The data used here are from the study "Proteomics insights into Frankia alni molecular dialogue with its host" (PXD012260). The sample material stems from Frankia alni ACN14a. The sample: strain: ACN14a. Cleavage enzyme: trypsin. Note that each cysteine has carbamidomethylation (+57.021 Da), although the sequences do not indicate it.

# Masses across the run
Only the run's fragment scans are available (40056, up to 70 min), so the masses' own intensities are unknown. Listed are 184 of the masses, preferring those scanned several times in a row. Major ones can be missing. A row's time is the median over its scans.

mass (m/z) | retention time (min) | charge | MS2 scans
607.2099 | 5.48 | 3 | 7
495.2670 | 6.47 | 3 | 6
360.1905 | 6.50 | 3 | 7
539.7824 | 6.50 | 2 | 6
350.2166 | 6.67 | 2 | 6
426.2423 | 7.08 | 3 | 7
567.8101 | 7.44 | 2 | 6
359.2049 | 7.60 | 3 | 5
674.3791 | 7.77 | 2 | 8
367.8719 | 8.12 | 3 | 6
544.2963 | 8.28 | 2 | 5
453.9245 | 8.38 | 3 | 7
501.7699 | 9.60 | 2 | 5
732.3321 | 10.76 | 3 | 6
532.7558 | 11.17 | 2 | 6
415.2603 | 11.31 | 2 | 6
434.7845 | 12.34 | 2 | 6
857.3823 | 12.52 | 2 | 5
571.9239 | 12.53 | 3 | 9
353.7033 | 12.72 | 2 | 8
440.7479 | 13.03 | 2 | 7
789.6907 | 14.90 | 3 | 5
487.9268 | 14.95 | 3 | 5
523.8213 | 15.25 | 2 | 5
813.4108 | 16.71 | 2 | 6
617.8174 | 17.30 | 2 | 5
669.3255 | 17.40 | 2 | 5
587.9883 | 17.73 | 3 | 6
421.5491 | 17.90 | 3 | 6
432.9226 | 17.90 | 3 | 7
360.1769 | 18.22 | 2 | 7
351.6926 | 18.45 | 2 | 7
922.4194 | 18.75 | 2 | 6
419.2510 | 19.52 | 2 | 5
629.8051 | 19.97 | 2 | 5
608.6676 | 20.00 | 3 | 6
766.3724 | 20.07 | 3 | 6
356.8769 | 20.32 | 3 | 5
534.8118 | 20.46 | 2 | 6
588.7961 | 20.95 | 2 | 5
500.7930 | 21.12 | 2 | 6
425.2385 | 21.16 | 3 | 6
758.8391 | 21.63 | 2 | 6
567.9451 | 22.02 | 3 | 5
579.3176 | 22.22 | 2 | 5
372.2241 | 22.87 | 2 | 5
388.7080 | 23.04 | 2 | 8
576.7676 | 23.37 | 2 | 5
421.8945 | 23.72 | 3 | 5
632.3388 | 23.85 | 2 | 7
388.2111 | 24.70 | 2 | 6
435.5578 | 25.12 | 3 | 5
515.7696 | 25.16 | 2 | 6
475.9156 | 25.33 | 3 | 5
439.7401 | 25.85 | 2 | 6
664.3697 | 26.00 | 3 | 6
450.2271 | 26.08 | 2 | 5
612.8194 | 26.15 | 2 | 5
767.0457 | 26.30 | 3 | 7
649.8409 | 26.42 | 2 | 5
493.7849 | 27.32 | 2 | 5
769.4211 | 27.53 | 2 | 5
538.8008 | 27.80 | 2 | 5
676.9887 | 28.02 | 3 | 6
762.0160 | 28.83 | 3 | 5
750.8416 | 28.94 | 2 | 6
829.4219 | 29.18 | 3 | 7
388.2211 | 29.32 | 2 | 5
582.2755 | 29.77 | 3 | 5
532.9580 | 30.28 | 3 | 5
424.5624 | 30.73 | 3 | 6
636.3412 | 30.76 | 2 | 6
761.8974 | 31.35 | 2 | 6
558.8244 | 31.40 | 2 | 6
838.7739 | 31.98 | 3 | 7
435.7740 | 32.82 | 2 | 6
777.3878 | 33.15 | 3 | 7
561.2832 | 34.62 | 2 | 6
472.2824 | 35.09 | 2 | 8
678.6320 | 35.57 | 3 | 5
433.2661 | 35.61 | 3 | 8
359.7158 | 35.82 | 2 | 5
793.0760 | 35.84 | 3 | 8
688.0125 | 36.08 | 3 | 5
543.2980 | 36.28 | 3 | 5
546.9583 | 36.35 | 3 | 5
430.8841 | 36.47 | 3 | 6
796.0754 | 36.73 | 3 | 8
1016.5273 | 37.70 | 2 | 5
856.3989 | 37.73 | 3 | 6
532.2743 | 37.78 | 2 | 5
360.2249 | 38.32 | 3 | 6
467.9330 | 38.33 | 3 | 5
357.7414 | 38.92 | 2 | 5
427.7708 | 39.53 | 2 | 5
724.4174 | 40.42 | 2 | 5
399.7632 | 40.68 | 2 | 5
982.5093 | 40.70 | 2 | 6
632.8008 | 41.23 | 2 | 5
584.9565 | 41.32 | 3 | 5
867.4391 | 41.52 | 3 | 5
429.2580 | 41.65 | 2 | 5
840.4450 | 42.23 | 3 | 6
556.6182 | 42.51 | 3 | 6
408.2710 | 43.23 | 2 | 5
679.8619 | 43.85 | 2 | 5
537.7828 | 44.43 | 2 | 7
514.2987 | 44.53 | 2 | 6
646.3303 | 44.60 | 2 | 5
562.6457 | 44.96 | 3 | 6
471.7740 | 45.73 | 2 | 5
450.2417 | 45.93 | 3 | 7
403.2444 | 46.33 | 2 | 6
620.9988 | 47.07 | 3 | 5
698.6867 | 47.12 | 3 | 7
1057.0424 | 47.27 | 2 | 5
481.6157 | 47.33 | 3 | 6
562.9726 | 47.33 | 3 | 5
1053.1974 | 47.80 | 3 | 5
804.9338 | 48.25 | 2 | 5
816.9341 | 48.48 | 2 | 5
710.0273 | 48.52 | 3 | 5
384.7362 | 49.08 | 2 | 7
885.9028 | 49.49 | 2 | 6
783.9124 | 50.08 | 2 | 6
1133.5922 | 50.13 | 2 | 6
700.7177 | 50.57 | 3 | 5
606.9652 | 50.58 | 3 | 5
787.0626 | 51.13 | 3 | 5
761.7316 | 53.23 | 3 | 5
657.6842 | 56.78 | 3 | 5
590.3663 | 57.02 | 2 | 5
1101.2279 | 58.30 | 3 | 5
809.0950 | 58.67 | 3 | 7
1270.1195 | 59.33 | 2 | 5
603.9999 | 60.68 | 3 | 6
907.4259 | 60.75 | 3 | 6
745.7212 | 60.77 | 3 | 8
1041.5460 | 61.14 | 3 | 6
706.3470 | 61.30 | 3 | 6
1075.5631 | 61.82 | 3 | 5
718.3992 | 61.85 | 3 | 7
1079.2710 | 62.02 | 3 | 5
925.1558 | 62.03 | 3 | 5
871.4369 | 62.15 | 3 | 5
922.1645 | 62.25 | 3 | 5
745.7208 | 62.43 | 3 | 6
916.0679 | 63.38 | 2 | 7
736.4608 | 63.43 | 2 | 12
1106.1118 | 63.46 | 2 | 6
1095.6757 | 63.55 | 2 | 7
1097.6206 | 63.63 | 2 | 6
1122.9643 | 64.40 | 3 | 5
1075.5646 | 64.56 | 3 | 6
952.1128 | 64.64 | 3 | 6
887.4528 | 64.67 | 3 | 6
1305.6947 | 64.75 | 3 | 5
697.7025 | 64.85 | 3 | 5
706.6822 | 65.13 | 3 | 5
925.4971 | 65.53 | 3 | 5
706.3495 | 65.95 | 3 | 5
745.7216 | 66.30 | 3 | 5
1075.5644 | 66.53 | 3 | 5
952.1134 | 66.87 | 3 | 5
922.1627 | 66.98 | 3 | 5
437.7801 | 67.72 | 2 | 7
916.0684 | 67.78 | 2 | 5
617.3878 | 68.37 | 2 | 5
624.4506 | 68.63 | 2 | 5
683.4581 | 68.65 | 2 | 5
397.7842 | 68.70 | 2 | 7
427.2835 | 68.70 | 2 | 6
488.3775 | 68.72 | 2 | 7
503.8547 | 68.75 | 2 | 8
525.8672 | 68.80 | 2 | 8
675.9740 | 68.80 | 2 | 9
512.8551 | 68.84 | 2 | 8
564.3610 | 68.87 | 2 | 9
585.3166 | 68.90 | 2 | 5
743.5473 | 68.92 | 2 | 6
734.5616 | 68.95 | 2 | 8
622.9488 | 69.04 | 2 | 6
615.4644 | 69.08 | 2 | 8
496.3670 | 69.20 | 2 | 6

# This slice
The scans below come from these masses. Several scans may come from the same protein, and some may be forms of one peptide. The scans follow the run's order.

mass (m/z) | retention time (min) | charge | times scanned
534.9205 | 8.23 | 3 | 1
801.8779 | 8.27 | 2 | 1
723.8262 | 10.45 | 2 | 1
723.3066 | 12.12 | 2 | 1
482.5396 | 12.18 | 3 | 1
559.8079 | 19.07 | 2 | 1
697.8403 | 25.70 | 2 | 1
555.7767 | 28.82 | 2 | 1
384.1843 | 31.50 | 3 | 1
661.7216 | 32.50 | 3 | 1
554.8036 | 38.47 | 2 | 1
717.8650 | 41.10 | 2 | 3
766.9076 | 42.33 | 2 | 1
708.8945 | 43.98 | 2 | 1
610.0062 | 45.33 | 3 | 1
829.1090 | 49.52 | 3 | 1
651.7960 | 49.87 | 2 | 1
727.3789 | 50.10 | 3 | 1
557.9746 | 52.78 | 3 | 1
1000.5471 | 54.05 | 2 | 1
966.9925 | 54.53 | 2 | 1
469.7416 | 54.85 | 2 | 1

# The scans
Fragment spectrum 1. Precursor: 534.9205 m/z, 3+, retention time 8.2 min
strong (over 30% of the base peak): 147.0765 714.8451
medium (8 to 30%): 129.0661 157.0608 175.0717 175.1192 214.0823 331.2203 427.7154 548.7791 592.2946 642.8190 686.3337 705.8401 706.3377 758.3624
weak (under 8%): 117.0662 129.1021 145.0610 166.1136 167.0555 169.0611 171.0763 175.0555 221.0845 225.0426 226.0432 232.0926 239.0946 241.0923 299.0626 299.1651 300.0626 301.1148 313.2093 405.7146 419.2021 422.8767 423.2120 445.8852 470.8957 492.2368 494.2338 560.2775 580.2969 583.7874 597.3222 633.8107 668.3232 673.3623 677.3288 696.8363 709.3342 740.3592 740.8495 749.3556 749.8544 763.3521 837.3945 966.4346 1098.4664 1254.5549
Candidate peptides:
* SSGSTSLEQEHERR (almost certain, 99%)
Peak annotations: 117.07 (int. SG-CO), 145.06 (int. SG), 147.08 (a2), 157.06 (b2-H2O), 166.11 (y2(2+)), 175.07 (b2), 175.12 (y1), 214.08 (b3-H2O), 232.09 (b3), 299.17 (y4(2+)), 301.11 (b4-H2O), 313.21 (y2-H2O), 331.22 (y2), 419.20 (y6-NH3(2+)), 423.21 (int. HER), 427.72 (y6(2+)), 492.24 (y7(2+)), 548.78 (y8(2+)), 580.30 (y4-NH3), 583.79 (y9-NH3(2+)), 592.29 (y9(2+)), 597.32 (y4), 633.81 (y10-H2O(2+)), 642.82 (y10(2+)), 677.33 (y11-H2O(2+)), 686.33 (y11(2+)), 705.84 (y12-H2O(2+)), 706.34 (y12-NH3(2+)), 709.33 (y5-NH3), 714.85 (y12(2+)), 749.36 (y13-H2O(2+)), 749.85 (y13-NH3(2+)), 758.36 (y13(2+)), 837.39 (y6-NH3), 966.43 (y7-NH3)

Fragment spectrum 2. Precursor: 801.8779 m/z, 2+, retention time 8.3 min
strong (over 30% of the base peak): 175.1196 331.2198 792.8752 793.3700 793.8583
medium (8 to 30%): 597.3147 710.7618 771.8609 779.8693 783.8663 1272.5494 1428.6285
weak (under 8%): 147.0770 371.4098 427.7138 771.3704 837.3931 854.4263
Same neutral mass as scan 1, at another charge and at about the same time. Shared peaks include scan 1's y1, y2 and y4.
Candidate peptides:
* SSGSTSLEQEHERR (highly likely, 90%)
Peak annotations: 147.08 (a2), 175.12 (y1), 331.22 (y2), 597.31 (y4), 792.88 (parent-H2O(2+)), 793.37 (parent-NH3(2+)), 837.39 (y6-NH3), 854.43 (y6), 1272.55 (b12), 1428.63 (b13)

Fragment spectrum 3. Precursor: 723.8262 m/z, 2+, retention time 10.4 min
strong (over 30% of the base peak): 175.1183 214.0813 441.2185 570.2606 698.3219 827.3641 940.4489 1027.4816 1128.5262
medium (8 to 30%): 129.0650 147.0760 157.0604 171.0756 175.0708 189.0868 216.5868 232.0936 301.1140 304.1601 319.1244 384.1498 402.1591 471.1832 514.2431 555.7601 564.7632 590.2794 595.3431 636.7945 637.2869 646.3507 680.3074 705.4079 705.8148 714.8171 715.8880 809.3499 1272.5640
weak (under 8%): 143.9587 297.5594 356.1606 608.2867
Against scan 1, this peptide measures about 156.10 Da lighter. Recurring here: scan 1's b2, b3 and y1. Moved by the same mass, divided by the ion's charge: that scan's y4 to 441.22 (y3 here), y9(2+) to 514.24 (y8(2+) here), y10(2+) to 564.76 (y9(2+) here), y11(2+) to 608.29 (y10(2+) here), y12(2+) to 636.79 (y11(2+) here).
Candidate peptides:
* SSGSTSLEQEHER (almost certain, 99%)
Peak annotations: 147.08 (a2), 157.06 (b2-H2O), 171.08 (int. ST-H2O), 175.07 (b2), 175.12 (y1), 189.09 (int. ST), 214.08 (b3-H2O), 232.09 (b3), 301.11 (b4-H2O), 304.16 (y2), 319.12 (b4), 402.16 (b5-H2O), 441.22 (y3), 514.24 (y8(2+)), 555.76 (y9-H2O(2+)), 564.76 (y9(2+)), 570.26 (y4), 608.29 (y10(2+)), 636.79 (y11(2+)), 680.31 (y12(2+)), 698.32 (y5), 714.82 (parent-H2O(2+)), 809.35 (y6-H2O), 827.36 (y6), 940.45 (y7), 1027.48 (y8), 1128.53 (y9), 1272.56 (y11)

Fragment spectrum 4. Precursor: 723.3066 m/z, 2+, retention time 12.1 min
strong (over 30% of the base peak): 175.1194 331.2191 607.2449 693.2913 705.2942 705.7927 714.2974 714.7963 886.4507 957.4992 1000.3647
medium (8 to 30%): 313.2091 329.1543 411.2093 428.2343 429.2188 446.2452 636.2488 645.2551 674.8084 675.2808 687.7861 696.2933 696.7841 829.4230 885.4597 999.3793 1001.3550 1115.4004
Candidate peptides:
* GRDYDDYDDRR (almost certain, 98%)
Peak annotations: 175.12 (y1), 313.21 (y2-H2O), 329.15 (b3), 331.22 (y2), 428.23 (y3-H2O), 429.22 (y3-NH3), 446.25 (y3), 607.24 (b5), 636.25 (b10(2+)), 714.30 (parent-H2O(2+)), 714.80 (parent-NH3(2+)), 1000.36 (b8), 1115.40 (b9)

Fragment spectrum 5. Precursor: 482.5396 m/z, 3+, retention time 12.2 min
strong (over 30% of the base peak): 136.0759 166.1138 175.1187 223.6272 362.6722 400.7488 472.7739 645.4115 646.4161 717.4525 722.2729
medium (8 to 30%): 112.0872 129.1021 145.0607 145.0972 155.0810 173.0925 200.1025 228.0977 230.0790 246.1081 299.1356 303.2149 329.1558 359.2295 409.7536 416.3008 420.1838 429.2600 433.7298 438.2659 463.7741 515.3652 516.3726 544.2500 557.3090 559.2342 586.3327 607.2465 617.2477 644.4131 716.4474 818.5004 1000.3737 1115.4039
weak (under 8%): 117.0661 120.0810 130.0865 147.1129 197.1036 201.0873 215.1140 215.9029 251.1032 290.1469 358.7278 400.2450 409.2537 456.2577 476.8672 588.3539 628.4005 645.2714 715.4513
Same neutral mass as scan 4, in a different charge state and at about the same time. The peaks in common include scan 4's b3, b5, b8 and y1.
Candidate peptides:
* GRDYDDYDDRR (almost certain, 99%)
Peak annotations: 112.09 (imm R-NH3), 136.08 (imm Y), 166.11 (y2(2+)), 175.12 (y1), 197.10 (b2-NH3), 215.11 (y3-NH3(2+)), 223.63 (y3(2+)), 329.16 (b3), 362.67 (y5(2+)), 420.18 (y6(2+)), 476.87 (parent-NH3(3+)), 544.25 (y4-NH3), 559.23 (y8(2+)), 607.25 (b5), 722.27 (b6), 1000.37 (b8)

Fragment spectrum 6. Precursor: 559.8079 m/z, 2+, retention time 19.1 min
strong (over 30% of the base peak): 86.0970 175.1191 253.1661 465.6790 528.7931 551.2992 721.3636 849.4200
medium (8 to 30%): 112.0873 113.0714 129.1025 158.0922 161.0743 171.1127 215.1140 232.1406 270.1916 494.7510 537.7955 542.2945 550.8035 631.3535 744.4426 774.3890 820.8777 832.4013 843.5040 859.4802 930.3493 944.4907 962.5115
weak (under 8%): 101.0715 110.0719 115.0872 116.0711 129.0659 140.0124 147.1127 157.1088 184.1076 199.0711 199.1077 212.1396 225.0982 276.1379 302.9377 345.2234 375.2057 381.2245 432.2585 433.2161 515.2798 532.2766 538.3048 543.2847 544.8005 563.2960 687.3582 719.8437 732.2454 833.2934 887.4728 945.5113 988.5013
Candidate peptides:
* LRQGTMSIGR (almost certain, 99%)
Peak annotations: 86.10 (imm L/I), 101.07 (imm Q), 112.09 (imm R-NH3), 157.11 (y1-H2O), 158.09 (y1-NH3), 171.11 (int. IG), 175.12 (y1), 215.11 (y2-NH3), 232.14 (y2), 253.17 (b2-NH3), 270.19 (b2), 345.22 (y3), 381.22 (b3-NH3), 432.26 (y4), 494.75 (y9-NH3(2+)), 538.30 (b5-H2O), 550.80 (parent-H2O(2+)), 551.30 (parent-NH3(2+)), 563.30 (y5), 687.36 (b6), 721.36 (y7), 774.39 (b7), 832.40 (y8-NH3), 849.42 (y8), 859.48 (a8), 887.47 (b8), 944.49 (b9), 988.50 (y9-NH3)

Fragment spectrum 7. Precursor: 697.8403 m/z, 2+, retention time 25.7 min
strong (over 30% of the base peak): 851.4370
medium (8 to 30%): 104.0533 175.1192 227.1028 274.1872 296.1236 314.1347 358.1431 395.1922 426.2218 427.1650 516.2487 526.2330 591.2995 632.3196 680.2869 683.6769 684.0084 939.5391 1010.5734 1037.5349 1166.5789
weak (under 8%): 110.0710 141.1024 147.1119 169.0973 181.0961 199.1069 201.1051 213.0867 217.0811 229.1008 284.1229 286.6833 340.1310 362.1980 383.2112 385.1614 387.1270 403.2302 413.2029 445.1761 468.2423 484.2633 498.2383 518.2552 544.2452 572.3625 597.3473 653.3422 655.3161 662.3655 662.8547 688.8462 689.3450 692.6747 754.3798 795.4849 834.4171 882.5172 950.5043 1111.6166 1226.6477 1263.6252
Candidate peptides:
* MPESVPVHDEVR (almost certain, 99%)
Peak annotations: 104.05 (imm M), 110.07 (imm H), 175.12 (y1), 199.11 (int. PE-CO), 201.11 (a2), 217.08 (int. ES), 227.10 (int. PE), 229.10 (b2), 274.19 (y2), 296.12 (int. PES-H2O), 314.13 (int. PES), 340.13 (b3-H2O), 358.14 (b3), 403.23 (y3), 413.20 (int. PESV), 426.22 (y7(2+)), 427.17 (b4-H2O), 445.18 (b4), 516.25 (a5), 518.26 (y4), 526.23 (b5-H2O), 544.25 (b5), 632.32 (y11(2+)), 655.32 (y5), 754.38 (y6), 834.42 (y7-NH3), 851.44 (y7), 950.50 (y8), 1037.53 (y9), 1166.58 (y10), 1263.63 (y11)

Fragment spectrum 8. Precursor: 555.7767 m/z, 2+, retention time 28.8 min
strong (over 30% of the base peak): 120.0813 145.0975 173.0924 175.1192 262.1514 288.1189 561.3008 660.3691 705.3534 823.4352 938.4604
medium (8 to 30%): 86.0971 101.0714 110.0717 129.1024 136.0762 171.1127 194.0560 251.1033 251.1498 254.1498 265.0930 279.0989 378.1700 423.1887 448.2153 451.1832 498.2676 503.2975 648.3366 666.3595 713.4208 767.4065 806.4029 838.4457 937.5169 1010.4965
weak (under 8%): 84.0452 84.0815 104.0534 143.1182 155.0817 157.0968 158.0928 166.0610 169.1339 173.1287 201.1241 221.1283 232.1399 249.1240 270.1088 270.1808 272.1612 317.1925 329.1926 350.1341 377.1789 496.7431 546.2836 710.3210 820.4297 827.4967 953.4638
Candidate peptides:
* TADYVIADSR (almost certain, 99%)
Peak annotations: 86.10 (imm L/I), 136.08 (imm Y), 145.10 (a2), 155.08 (b2-H2O), 158.09 (y1-NH3), 173.09 (b2), 175.12 (y1), 251.10 (int. DY-CO), 262.15 (y2), 270.11 (b3-H2O), 279.10 (int. DY), 288.12 (b3), 350.13 (int. ADY), 377.18 (y3), 423.19 (a4), 448.22 (y4), 451.18 (b4), 496.74 (y9-NH3(2+)), 561.30 (y5), 660.37 (y6), 806.40 (y7-NH3), 823.44 (y7), 938.46 (y8)
Likely also present: ATVATYTINR [z=2] - 272.16 (b3), 503.30 (y4), 666.36 (y5), 767.41 (y6), 838.45 (y7), 937.52 (y8)

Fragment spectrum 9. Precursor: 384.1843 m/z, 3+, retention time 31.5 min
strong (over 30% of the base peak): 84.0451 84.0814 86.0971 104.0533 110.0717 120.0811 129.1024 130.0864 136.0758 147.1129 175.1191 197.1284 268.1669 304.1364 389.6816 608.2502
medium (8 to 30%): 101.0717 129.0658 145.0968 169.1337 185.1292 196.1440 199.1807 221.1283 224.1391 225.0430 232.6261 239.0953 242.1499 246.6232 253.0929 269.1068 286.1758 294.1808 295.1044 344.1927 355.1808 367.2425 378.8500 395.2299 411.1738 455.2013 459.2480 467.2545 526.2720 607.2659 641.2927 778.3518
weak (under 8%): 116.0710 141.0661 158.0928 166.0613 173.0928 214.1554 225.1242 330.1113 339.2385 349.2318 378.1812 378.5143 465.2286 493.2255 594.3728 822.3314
Candidate peptides:
* QLMHDMTFK (almost certain, 99%)
Peak annotations: 84.05 (imm Q-NH3), 84.08 (imm K-NH3), 86.10 (imm L/I), 101.07 (a1), 104.05 (imm M), 110.07 (imm H), 120.08 (imm F), 129.10 (y1-H2O), 130.09 (y1-NH3), 147.11 (y1), 214.16 (a2), 224.14 (b2-H2O), 225.12 (b2-NH3), 242.15 (b2), 246.62 (b4-H2O(2+)), 253.09 (int. HD), 269.11 (int. MH), 294.18 (y2), 304.14 (b5-H2O(2+)), 355.18 (b3-H2O), 378.18 (parent-H2O(3+)), 378.51 (parent-H2O(3+) iso1), 378.85 (parent-H2O(3+) iso2), 389.68 (y6(2+)), 395.23 (y3), 455.20 (y7(2+)), 493.23 (b4-NH3), 526.27 (y4), 607.27 (b5-H2O), 608.25 (b5-NH3), 641.29 (y5), 778.35 (y6)

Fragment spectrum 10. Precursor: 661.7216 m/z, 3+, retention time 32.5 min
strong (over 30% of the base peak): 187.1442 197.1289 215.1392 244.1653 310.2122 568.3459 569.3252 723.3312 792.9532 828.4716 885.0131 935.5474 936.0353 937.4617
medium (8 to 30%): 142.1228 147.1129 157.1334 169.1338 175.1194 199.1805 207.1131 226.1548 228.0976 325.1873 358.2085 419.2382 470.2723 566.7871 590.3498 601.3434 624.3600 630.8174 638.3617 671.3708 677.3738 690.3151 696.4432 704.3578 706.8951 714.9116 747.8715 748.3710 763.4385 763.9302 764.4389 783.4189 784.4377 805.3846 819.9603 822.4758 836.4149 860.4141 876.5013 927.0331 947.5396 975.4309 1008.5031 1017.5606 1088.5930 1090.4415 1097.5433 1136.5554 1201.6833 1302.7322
Candidate peptides:
* ITLAGVLRPDNHKPINPK (almost certain, 99%)
Peak annotations: 147.11 (y1), 187.14 (a2), 197.13 (b2-H2O), 215.14 (b2), 226.15 (y2-H2O), 244.17 (y2), 310.21 (b3-H2O), 325.19 (int. PIN), 358.21 (y3), 568.35 (y5), 696.44 (y6), 714.91 (y12(2+)), 764.44 (y13(2+)), 784.44 (y14-NH3(2+)), 792.95 (y14(2+)), 819.96 (y15-NH3(2+)), 828.47 (y15(2+)), 876.50 (y16-NH3(2+)), 885.01 (y16(2+)), 947.54 (y8)

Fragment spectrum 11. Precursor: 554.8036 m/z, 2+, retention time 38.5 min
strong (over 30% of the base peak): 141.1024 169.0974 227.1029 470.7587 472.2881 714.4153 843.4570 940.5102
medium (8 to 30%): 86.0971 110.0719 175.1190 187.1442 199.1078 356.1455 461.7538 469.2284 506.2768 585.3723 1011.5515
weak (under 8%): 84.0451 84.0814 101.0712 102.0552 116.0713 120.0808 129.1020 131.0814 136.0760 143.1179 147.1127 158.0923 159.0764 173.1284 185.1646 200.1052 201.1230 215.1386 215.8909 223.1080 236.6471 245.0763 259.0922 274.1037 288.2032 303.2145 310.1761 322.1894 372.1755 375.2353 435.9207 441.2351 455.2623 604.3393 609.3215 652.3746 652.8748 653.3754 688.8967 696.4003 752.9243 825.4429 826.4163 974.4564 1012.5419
Candidate peptides:
* PAPEELPSIR (about even, 50%)
* PAPEELPSLR (about even, 50%)
The sequence fits with Ile and with Leu.
Peak annotations, assuming the first: 84.05 (imm E-H2O), 86.10 (imm L/I), 102.06 (imm E), 141.10 (a2), 158.09 (y1-NH3), 169.10 (b2), 173.13 (int. SI-CO), 175.12 (y1), 199.11 (int. PE-CO), 201.12 (int. SI), 227.10 (int. PE), 259.09 (int. EE), 288.20 (y2), 356.15 (int. PEE), 372.18 (int. EEL), 375.24 (y3), 455.26 (y4-NH3), 461.75 (y8-H2O(2+)), 469.23 (int. PEEL), 470.76 (y8(2+)), 472.29 (y4), 506.28 (y9(2+)), 585.37 (y5), 696.40 (y6-H2O), 714.42 (y6), 825.44 (y7-H2O), 843.46 (y7), 940.51 (y8), 1011.55 (y9)

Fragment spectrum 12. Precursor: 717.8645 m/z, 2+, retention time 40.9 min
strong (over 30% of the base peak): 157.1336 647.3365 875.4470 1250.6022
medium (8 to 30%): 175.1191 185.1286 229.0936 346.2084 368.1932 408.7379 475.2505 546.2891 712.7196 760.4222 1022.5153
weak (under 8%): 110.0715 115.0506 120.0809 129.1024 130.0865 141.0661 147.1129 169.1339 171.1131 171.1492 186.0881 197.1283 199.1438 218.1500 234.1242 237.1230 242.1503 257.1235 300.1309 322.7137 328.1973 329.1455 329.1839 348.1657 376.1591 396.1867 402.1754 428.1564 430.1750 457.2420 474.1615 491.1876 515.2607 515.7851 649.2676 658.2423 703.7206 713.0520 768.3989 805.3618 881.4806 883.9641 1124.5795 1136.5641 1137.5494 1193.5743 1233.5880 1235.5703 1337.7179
Candidate peptides:
* AIGGNFDLTAEQAK (almost certain, 99%)
Peak annotations: 115.05 (int. GG), 120.08 (imm F), 129.10 (y1-H2O), 130.09 (y1-NH3), 147.11 (y1), 157.13 (a2), 171.11 (int. IG), 185.13 (b2), 218.15 (y2), 229.09 (int. GGN), 242.15 (b3), 328.20 (y3-H2O), 329.15 (int. AEQ), 329.18 (y3-NH3), 346.21 (y3), 376.16 (int. GGNF), 396.19 (b5-NH3), 457.24 (y4-H2O), 475.25 (y4), 546.29 (y5), 647.34 (y6), 760.42 (y7), 875.45 (y8), 1022.52 (y9), 1136.56 (y10), 1193.57 (y11), 1250.60 (y12)

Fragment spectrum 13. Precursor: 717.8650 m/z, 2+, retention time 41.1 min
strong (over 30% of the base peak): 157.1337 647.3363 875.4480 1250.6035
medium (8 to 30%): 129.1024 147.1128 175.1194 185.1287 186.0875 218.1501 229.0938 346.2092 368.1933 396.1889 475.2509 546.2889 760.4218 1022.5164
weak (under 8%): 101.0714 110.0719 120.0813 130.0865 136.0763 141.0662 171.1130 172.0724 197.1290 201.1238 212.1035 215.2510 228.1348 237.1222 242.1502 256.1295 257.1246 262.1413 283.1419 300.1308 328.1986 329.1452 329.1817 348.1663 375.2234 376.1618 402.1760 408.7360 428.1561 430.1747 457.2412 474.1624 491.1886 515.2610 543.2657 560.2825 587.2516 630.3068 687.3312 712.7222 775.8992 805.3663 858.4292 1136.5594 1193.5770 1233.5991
Same precursor as scan 12 and at about the same time. Recurring here: scan 12's y5, y6, y7, y8, y9, y10, y11 and y12.
Candidate peptides:
* AIGGNFDLTAEQAK (almost certain, 99%)
Peak annotations: 101.07 (imm Q), 120.08 (imm F), 129.10 (y1-H2O), 130.09 (y1-NH3), 147.11 (y1), 157.13 (a2), 171.11 (int. IG), 172.07 (int. GN), 185.13 (b2), 201.12 (y2-NH3), 218.15 (y2), 228.13 (int. IGG), 229.09 (int. GGN), 242.15 (b3), 328.20 (y3-H2O), 329.15 (int. AEQ), 329.18 (y3-NH3), 346.21 (y3), 376.16 (int. GGNF), 396.19 (b5-NH3), 457.24 (y4-H2O), 475.25 (y4), 546.29 (y5), 560.28 (b6), 630.31 (y6-NH3), 647.34 (y6), 760.42 (y7), 858.43 (y8-NH3), 875.45 (y8), 1022.52 (y9), 1136.56 (y10), 1193.58 (y11), 1250.60 (y12)

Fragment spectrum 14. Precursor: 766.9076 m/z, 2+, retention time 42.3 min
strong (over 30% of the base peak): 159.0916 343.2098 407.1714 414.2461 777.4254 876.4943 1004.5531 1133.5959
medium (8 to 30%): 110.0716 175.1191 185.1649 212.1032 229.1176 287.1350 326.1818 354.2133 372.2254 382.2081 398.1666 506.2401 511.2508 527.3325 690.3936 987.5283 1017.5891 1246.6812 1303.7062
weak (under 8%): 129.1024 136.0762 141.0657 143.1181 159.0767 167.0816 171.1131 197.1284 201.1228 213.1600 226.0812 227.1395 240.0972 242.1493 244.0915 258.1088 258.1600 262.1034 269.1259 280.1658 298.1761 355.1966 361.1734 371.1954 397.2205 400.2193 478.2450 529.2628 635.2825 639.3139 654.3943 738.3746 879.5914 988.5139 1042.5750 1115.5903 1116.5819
Candidate peptides:
* GTAGLEQVSYIAPAR (almost certain, 99%)
Peak annotations: 136.08 (imm Y), 141.07 (b2-H2O), 143.12 (int. GL-CO), 159.08 (b2), 171.11 (int. GL), 175.12 (y1), 212.10 (b3-H2O), 240.10 (int. EQ-H2O), 242.15 (int. AGL), 258.11 (int. EQ), 269.13 (b4-H2O), 287.14 (b4), 326.18 (y3-NH3), 343.21 (y3), 371.20 (int. LEQ), 372.23 (a5), 382.21 (b5-H2O), 397.22 (y4-NH3), 400.22 (b5), 414.25 (y4), 511.25 (b6-H2O), 527.33 (y5), 529.26 (b6), 639.31 (b7-H2O), 690.39 (y6), 738.37 (b8-H2O), 777.43 (y7), 876.49 (y8), 987.53 (y9-NH3), 1004.55 (y9), 1115.59 (y10-H2O), 1133.60 (y10), 1246.68 (y11), 1303.71 (y12)

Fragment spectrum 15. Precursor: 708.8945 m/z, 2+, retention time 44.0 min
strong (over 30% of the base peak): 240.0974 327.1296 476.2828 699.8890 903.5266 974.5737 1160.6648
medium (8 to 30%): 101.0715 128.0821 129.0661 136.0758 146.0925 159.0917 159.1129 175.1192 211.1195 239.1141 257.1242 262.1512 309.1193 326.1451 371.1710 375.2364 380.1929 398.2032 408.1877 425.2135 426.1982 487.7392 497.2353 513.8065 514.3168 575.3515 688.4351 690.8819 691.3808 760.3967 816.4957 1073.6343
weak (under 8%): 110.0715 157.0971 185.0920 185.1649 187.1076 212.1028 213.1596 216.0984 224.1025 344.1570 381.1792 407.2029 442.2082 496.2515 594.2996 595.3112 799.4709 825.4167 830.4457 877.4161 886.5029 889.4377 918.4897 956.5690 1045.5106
Candidate peptides:
* QQSVASQLVTLSR (almost certain, 99%)
Peak annotations: 101.07 (a1), 159.11 (int. SV-CO), 175.12 (y1), 185.16 (int. LV-CO), 187.11 (int. SV), 213.16 (int. LV), 216.10 (int. QS), 239.11 (b2-H2O), 240.10 (b2-NH3), 257.12 (b2), 262.15 (y2), 326.15 (b3-H2O), 327.13 (b3-NH3), 344.16 (b3), 375.24 (y3), 425.21 (b4-H2O), 426.20 (b4-NH3), 476.28 (y4), 496.25 (b5-H2O), 497.24 (b5-NH3), 575.35 (y5), 688.44 (y6), 699.89 (parent-H2O(2+)), 799.47 (y7-NH3), 816.50 (y7), 825.42 (b8-NH3), 886.50 (y8-NH3), 903.53 (y8), 1073.63 (y10), 1160.66 (y11)

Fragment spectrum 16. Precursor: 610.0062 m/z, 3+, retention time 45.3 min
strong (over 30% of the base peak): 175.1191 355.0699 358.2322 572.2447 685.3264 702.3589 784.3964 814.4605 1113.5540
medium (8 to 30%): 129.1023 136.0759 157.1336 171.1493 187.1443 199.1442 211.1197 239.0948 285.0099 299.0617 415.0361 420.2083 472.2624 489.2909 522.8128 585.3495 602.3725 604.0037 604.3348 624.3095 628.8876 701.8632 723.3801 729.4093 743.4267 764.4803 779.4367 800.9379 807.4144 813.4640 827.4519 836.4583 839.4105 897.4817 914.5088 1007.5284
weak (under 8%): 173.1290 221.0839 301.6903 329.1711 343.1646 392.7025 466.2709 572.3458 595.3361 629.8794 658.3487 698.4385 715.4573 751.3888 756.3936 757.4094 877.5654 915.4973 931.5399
Candidate peptides:
* ARDNDIVITDLLASRR (almost certain, 99%)
Peak annotations: 175.12 (y1), 211.12 (b2-NH3), 301.69 (y5(2+)), 343.16 (b6(2+)), 358.23 (y6(2+)), 392.70 (b7(2+)), 466.27 (y8(2+)), 472.26 (y4-NH3), 489.29 (y4), 522.81 (y9(2+)), 572.24 (b5), 572.35 (y10(2+)), 585.35 (y5-NH3), 602.37 (y5), 604.00 (parent-H2O(3+)), 604.33 (parent-NH3(3+)), 628.89 (y11(2+)), 685.33 (b6), 698.44 (y6-NH3), 715.46 (y6), 743.43 (y13(2+)), 784.40 (b7), 800.94 (y14(2+)), 813.46 (y7-NH3), 827.45 (b15(2+)), 897.48 (b8), 914.51 (y8-NH3), 931.54 (y8), 1113.55 (b10)

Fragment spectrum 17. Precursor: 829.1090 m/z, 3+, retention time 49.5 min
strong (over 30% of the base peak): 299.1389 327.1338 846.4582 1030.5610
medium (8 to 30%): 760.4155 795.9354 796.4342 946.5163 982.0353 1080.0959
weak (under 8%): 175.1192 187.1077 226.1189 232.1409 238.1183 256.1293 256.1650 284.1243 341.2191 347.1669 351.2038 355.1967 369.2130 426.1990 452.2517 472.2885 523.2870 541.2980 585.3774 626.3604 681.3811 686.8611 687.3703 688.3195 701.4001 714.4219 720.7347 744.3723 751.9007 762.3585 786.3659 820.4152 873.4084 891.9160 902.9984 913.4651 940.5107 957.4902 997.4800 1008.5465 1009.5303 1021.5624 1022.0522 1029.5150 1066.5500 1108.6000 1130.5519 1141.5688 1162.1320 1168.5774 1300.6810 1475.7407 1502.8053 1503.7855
Candidate peptides:
* YYVPASITAPSARPAPEELPSLR (almost certain, 99%)
Peak annotations: 175.12 (y1), 238.12 (int. PAS-H2O), 256.13 (int. PAS), 299.14 (a2), 327.13 (b2), 355.20 (int. VPAS), 369.21 (int. PASI), 426.20 (b3), 472.29 (y4), 541.30 (int. PASITA), 585.38 (y5), 714.42 (y6), 751.90 (y14-NH3(2+)), 760.42 (y14(2+)), 795.94 (y15(2+)), 796.43 (y15(2+) iso1), 846.46 (y16(2+)), 903.00 (y17(2+)), 940.51 (y8), 946.52 (y18(2+)), 982.04 (y19(2+)), 1021.56 (y20-H2O(2+)), 1022.05 (y20-NH3(2+)), 1030.56 (y20(2+)), 1080.10 (y21(2+)), 1108.60 (y10), 1502.81 (y14-NH3)

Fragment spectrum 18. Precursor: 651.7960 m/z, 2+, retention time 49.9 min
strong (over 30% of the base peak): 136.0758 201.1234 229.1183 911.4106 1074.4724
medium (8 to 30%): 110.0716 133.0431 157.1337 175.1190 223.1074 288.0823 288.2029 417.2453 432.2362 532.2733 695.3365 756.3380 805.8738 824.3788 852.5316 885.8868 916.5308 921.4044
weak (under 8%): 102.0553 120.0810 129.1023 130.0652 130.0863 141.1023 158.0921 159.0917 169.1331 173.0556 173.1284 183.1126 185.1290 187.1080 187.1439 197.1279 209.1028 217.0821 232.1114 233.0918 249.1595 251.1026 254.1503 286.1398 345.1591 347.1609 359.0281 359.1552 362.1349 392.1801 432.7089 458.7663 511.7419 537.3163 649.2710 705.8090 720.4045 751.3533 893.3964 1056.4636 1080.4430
Candidate peptides:
* DLYSEYDELR (almost certain, 99%)
Peak annotations: 102.06 (imm E), 136.08 (imm Y), 158.09 (y1-NH3), 175.12 (y1), 201.12 (a2), 217.08 (int. SE), 223.11 (int. YS-CO), 229.12 (b2), 233.09 (int. YS-H2O), 251.10 (int. YS), 288.20 (y2), 392.18 (b3), 417.25 (y3), 532.27 (y4), 695.34 (y5), 824.38 (y6), 893.40 (y7-H2O), 911.41 (y7), 1056.46 (y8-H2O), 1074.47 (y8)

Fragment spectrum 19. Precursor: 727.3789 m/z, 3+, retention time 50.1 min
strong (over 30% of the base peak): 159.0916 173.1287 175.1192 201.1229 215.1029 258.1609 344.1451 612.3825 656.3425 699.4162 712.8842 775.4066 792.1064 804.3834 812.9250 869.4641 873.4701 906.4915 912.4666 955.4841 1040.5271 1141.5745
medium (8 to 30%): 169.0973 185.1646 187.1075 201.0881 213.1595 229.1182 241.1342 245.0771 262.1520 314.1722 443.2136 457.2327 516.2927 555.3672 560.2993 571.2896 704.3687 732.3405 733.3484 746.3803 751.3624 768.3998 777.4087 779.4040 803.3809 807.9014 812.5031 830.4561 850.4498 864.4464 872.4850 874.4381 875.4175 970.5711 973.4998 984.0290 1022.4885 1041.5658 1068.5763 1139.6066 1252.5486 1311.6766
Candidate peptides:
* VDEVLAELGLTQHANTQVSR (almost certain, 99%)
Peak annotations: 175.12 (y1), 185.16 (int. VL-CO), 187.11 (a2), 201.09 (int. AE), 201.12 (int. EV-CO), 213.16 (int. VL), 215.10 (b2), 229.12 (int. EV), 245.08 (int. DE), 262.15 (y2), 314.17 (int. LAE), 344.15 (b3), 443.21 (b4), 457.23 (int. DEVL), 571.29 (y10(2+)), 656.34 (y12(2+)), 704.37 (y6), 712.88 (y13(2+)), 768.40 (y14-H2O(2+)), 775.41 (y7), 777.41 (y14(2+)), 812.93 (y15(2+)), 869.46 (b8), 912.47 (y8), 1040.53 (y9), 1141.57 (y10), 1311.68 (y12)

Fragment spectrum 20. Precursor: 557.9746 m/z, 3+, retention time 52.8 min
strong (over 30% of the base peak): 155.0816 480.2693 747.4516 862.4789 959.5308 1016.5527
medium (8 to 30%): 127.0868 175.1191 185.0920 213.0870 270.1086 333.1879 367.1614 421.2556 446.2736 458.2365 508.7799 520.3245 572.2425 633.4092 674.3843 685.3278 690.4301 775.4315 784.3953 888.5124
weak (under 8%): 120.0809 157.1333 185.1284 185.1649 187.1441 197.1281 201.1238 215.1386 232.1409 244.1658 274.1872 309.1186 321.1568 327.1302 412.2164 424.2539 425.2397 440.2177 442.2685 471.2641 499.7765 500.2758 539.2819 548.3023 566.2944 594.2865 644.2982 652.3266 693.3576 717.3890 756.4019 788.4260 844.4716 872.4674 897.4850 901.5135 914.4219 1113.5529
Compared with scan 16, this peptide measures about 156.09 Da lighter. Recurring here: scan 16's b5, b6, b7, b8, b10 and y1. Shifted by that mass: scan 16's y4 to 333.19 (y3 here), y5 to 446.27 (y4 here), y8 to 775.43 (y7 here).
Candidate peptides:
* ARDNDIVITDLLASR (almost certain, 99%)
Peak annotations: 175.12 (y1), 333.19 (y3), 446.27 (y4), 572.24 (b5), 674.38 (y6), 685.33 (b6), 756.40 (a7), 775.43 (y7), 784.40 (b7), 888.51 (y8), 897.49 (b8), 1113.55 (b10)

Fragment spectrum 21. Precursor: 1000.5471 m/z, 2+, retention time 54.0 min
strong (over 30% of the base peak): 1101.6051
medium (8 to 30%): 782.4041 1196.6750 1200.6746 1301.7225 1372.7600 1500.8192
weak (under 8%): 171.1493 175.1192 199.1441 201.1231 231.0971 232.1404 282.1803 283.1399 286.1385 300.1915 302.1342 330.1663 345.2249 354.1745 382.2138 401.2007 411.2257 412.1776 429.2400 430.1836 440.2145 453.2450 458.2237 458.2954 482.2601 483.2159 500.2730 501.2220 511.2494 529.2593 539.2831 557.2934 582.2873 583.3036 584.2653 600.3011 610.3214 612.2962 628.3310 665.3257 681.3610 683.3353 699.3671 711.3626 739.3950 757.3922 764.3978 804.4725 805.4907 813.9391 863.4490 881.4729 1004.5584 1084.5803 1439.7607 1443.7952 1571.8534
Candidate peptides:
* VVTEAGAATVPAEAQFIIGR (almost certain, 99%)
Peak annotations: 171.15 (a2), 175.12 (y1), 199.14 (b2), 201.12 (int. VT), 231.10 (int. TE), 232.14 (y2), 282.18 (b3-H2O), 300.19 (b3), 302.13 (int. TEA), 330.17 (int. VTE), 345.22 (y3), 401.20 (int. VTEA), 411.23 (b4-H2O), 482.26 (b5-H2O), 500.27 (b5), 539.28 (b6-H2O), 557.29 (b6), 610.32 (b7-H2O), 628.33 (b7), 681.36 (b8-H2O), 699.37 (b8), 782.40 (b9-H2O), 804.47 (y7), 881.47 (b10-H2O), 1004.56 (y9), 1084.58 (y10-NH3), 1101.61 (y10), 1200.67 (y11), 1301.72 (y12), 1372.76 (y13), 1443.80 (y14), 1500.82 (y15), 1571.85 (y16)

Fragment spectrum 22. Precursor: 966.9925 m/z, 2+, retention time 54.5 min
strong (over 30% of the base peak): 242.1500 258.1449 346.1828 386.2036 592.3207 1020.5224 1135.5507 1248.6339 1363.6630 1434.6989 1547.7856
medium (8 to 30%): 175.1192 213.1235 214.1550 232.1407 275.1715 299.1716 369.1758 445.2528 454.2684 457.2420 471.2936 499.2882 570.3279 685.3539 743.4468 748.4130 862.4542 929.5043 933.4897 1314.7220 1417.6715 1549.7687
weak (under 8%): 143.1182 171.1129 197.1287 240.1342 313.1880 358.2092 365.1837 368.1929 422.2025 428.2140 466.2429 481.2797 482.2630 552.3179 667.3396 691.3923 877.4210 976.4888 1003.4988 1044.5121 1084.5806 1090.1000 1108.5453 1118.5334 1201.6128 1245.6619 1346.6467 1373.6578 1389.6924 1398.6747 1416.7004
Candidate peptides:
* SGLQIADLDSANGVFVNGR (almost certain, 99%)
Peak annotations: 143.12 (int. GL-CO), 171.11 (int. GL), 175.12 (y1), 214.16 (int. LQ-CO), 232.14 (y2), 240.13 (b3-H2O), 242.15 (int. LQ), 258.14 (b3), 299.17 (int. GLQ), 313.19 (int. QIA), 346.18 (y3), 358.21 (a4), 368.19 (b4-H2O), 369.18 (b4-NH3), 386.20 (b4), 428.21 (int. QIAD), 445.25 (y4), 471.29 (a5), 481.28 (b5-H2O), 482.26 (b5-NH3), 499.29 (b5), 552.32 (b6-H2O), 570.33 (b6), 592.32 (y5), 667.34 (b7-H2O), 685.35 (b7), 691.39 (y6), 748.41 (y7), 862.45 (y8), 933.49 (y9), 1003.50 (y10-NH3), 1020.52 (y10), 1118.53 (y11-NH3), 1135.55 (y11), 1248.63 (y12), 1346.65 (y13-NH3), 1363.66 (y13), 1416.70 (y14-H2O), 1417.67 (y14-NH3), 1434.70 (y14), 1547.79 (y15)

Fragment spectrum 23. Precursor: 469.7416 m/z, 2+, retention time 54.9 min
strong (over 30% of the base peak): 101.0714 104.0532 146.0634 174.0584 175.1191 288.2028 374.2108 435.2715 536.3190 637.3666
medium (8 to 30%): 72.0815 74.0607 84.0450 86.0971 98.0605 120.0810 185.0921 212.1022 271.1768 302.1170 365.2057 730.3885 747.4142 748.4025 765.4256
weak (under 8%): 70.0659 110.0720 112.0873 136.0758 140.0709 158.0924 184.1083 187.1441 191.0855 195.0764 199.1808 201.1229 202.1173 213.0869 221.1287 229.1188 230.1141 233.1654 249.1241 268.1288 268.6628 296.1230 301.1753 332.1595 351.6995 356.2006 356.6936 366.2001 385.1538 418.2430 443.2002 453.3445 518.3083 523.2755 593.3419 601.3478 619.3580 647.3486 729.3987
Candidate peptides:
* [Acetyl]-MQTTFLR (almost certain, 99%)
Peak annotations: 74.06 (imm T), 84.05 (imm Q-NH3), 86.10 (imm L/I), 101.07 (imm Q), 104.05 (imm M), 112.09 (imm R-NH3), 120.08 (imm F), 146.06 (a1), 158.09 (y1-NH3), 174.06 (b1), 175.12 (y1), 202.12 (int. QT-CO), 212.10 (int. QT-H2O), 221.13 (int. TF-CO), 230.11 (int. QT), 249.12 (int. TF), 268.66 (y4(2+)), 271.18 (y2-NH3), 288.20 (y2), 302.12 (b2), 374.21 (y6-H2O(2+)), 385.15 (b3-H2O), 418.24 (y3-NH3), 435.27 (y3), 518.31 (y4-H2O), 536.32 (y4), 619.36 (y5-H2O), 637.37 (y5), 747.41 (y6-H2O), 748.40 (y6-NH3), 765.43 (y6)

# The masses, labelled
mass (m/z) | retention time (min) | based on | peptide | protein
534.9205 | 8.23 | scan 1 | SSGSTSLEQEHERR | ABC transporter ATP-binding protein (Q0RQD9)
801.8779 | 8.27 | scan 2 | SSGSTSLEQEHERR | ABC transporter ATP-binding protein (Q0RQD9)
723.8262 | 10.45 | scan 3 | SSGSTSLEQEHER | ABC transporter ATP-binding protein (Q0RQD9)
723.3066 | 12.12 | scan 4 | GRDYDDYDDRR | ABC transporter ATP-binding protein (Q0RQD9)
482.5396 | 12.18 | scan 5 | GRDYDDYDDRR | ABC transporter ATP-binding protein (Q0RQD9)
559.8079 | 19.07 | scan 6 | LRQGTMSIGR | ABC transporter ATP-binding protein (Q0RQD9)
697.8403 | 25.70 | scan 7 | MPESVPVHDEVR | ABC transporter ATP-binding protein (Q0RQD9)
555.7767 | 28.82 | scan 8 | TADYVIADSR | ABC transporter ATP-binding protein (Q0RQD9)
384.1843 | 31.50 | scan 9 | QLMHDMTFK | ABC transporter ATP-binding protein (Q0RQD9)
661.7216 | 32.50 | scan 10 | ITLAGVLRPDNHKPINPK | ABC transporter ATP-binding protein (Q0RQD9)
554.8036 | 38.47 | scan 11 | PAPEELPSIR (I or L uncertain) | ABC transporter ATP-binding protein (Q0RQD9)
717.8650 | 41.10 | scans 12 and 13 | AIGGNFDLTAEQAK | ABC transporter ATP-binding protein (Q0RQD9)
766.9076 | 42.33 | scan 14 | GTAGLEQVSYIAPAR | ABC transporter ATP-binding protein (Q0RQD9)
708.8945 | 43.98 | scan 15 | QQSVASQLVTLSR | ABC transporter ATP-binding protein (Q0RQD9)
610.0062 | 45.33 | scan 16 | ARDNDIVITDLLASRR | ABC transporter ATP-binding protein (Q0RQD9)
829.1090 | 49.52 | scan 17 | YYVPASITAPSARPAPEELPSLR | ABC transporter ATP-binding protein (Q0RQD9)
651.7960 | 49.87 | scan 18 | DLYSEYDELR | ABC transporter ATP-binding protein (Q0RQD9)
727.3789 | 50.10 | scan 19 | VDEVLAELGLTQHANTQVSR | ABC transporter ATP-binding protein (Q0RQD9)
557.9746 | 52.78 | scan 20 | ARDNDIVITDLLASR | ABC transporter ATP-binding protein (Q0RQD9)
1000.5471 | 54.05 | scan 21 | VVTEAGAATVPAEAQFIIGR | ABC transporter ATP-binding protein (Q0RQD9)
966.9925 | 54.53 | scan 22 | SGLQIADLDSANGVFVNGR | ABC transporter ATP-binding protein (Q0RQD9)
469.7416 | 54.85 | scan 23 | [Acetyl]-MQTTFLR | ABC transporter ATP-binding protein (Q0RQD9)

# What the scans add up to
- Scans 1, 2, 3, 4, 5, 6, 7, 8, 9, 10, 11, 12, 13, 14, 15, 16, 17, 18, 19, 20, 21, 22 and 23: 20 peptides of ABC transporter ATP-binding protein (FRAAL1581, Q0RQD9). These scans cover residues 1-27, 30-39, 71-82, 151-161, 166-179, 184-209, 218-236, 287-295, 336-345, 388-407, 527-562, 591-604, 748-762 and 777-794 of its 851 residues.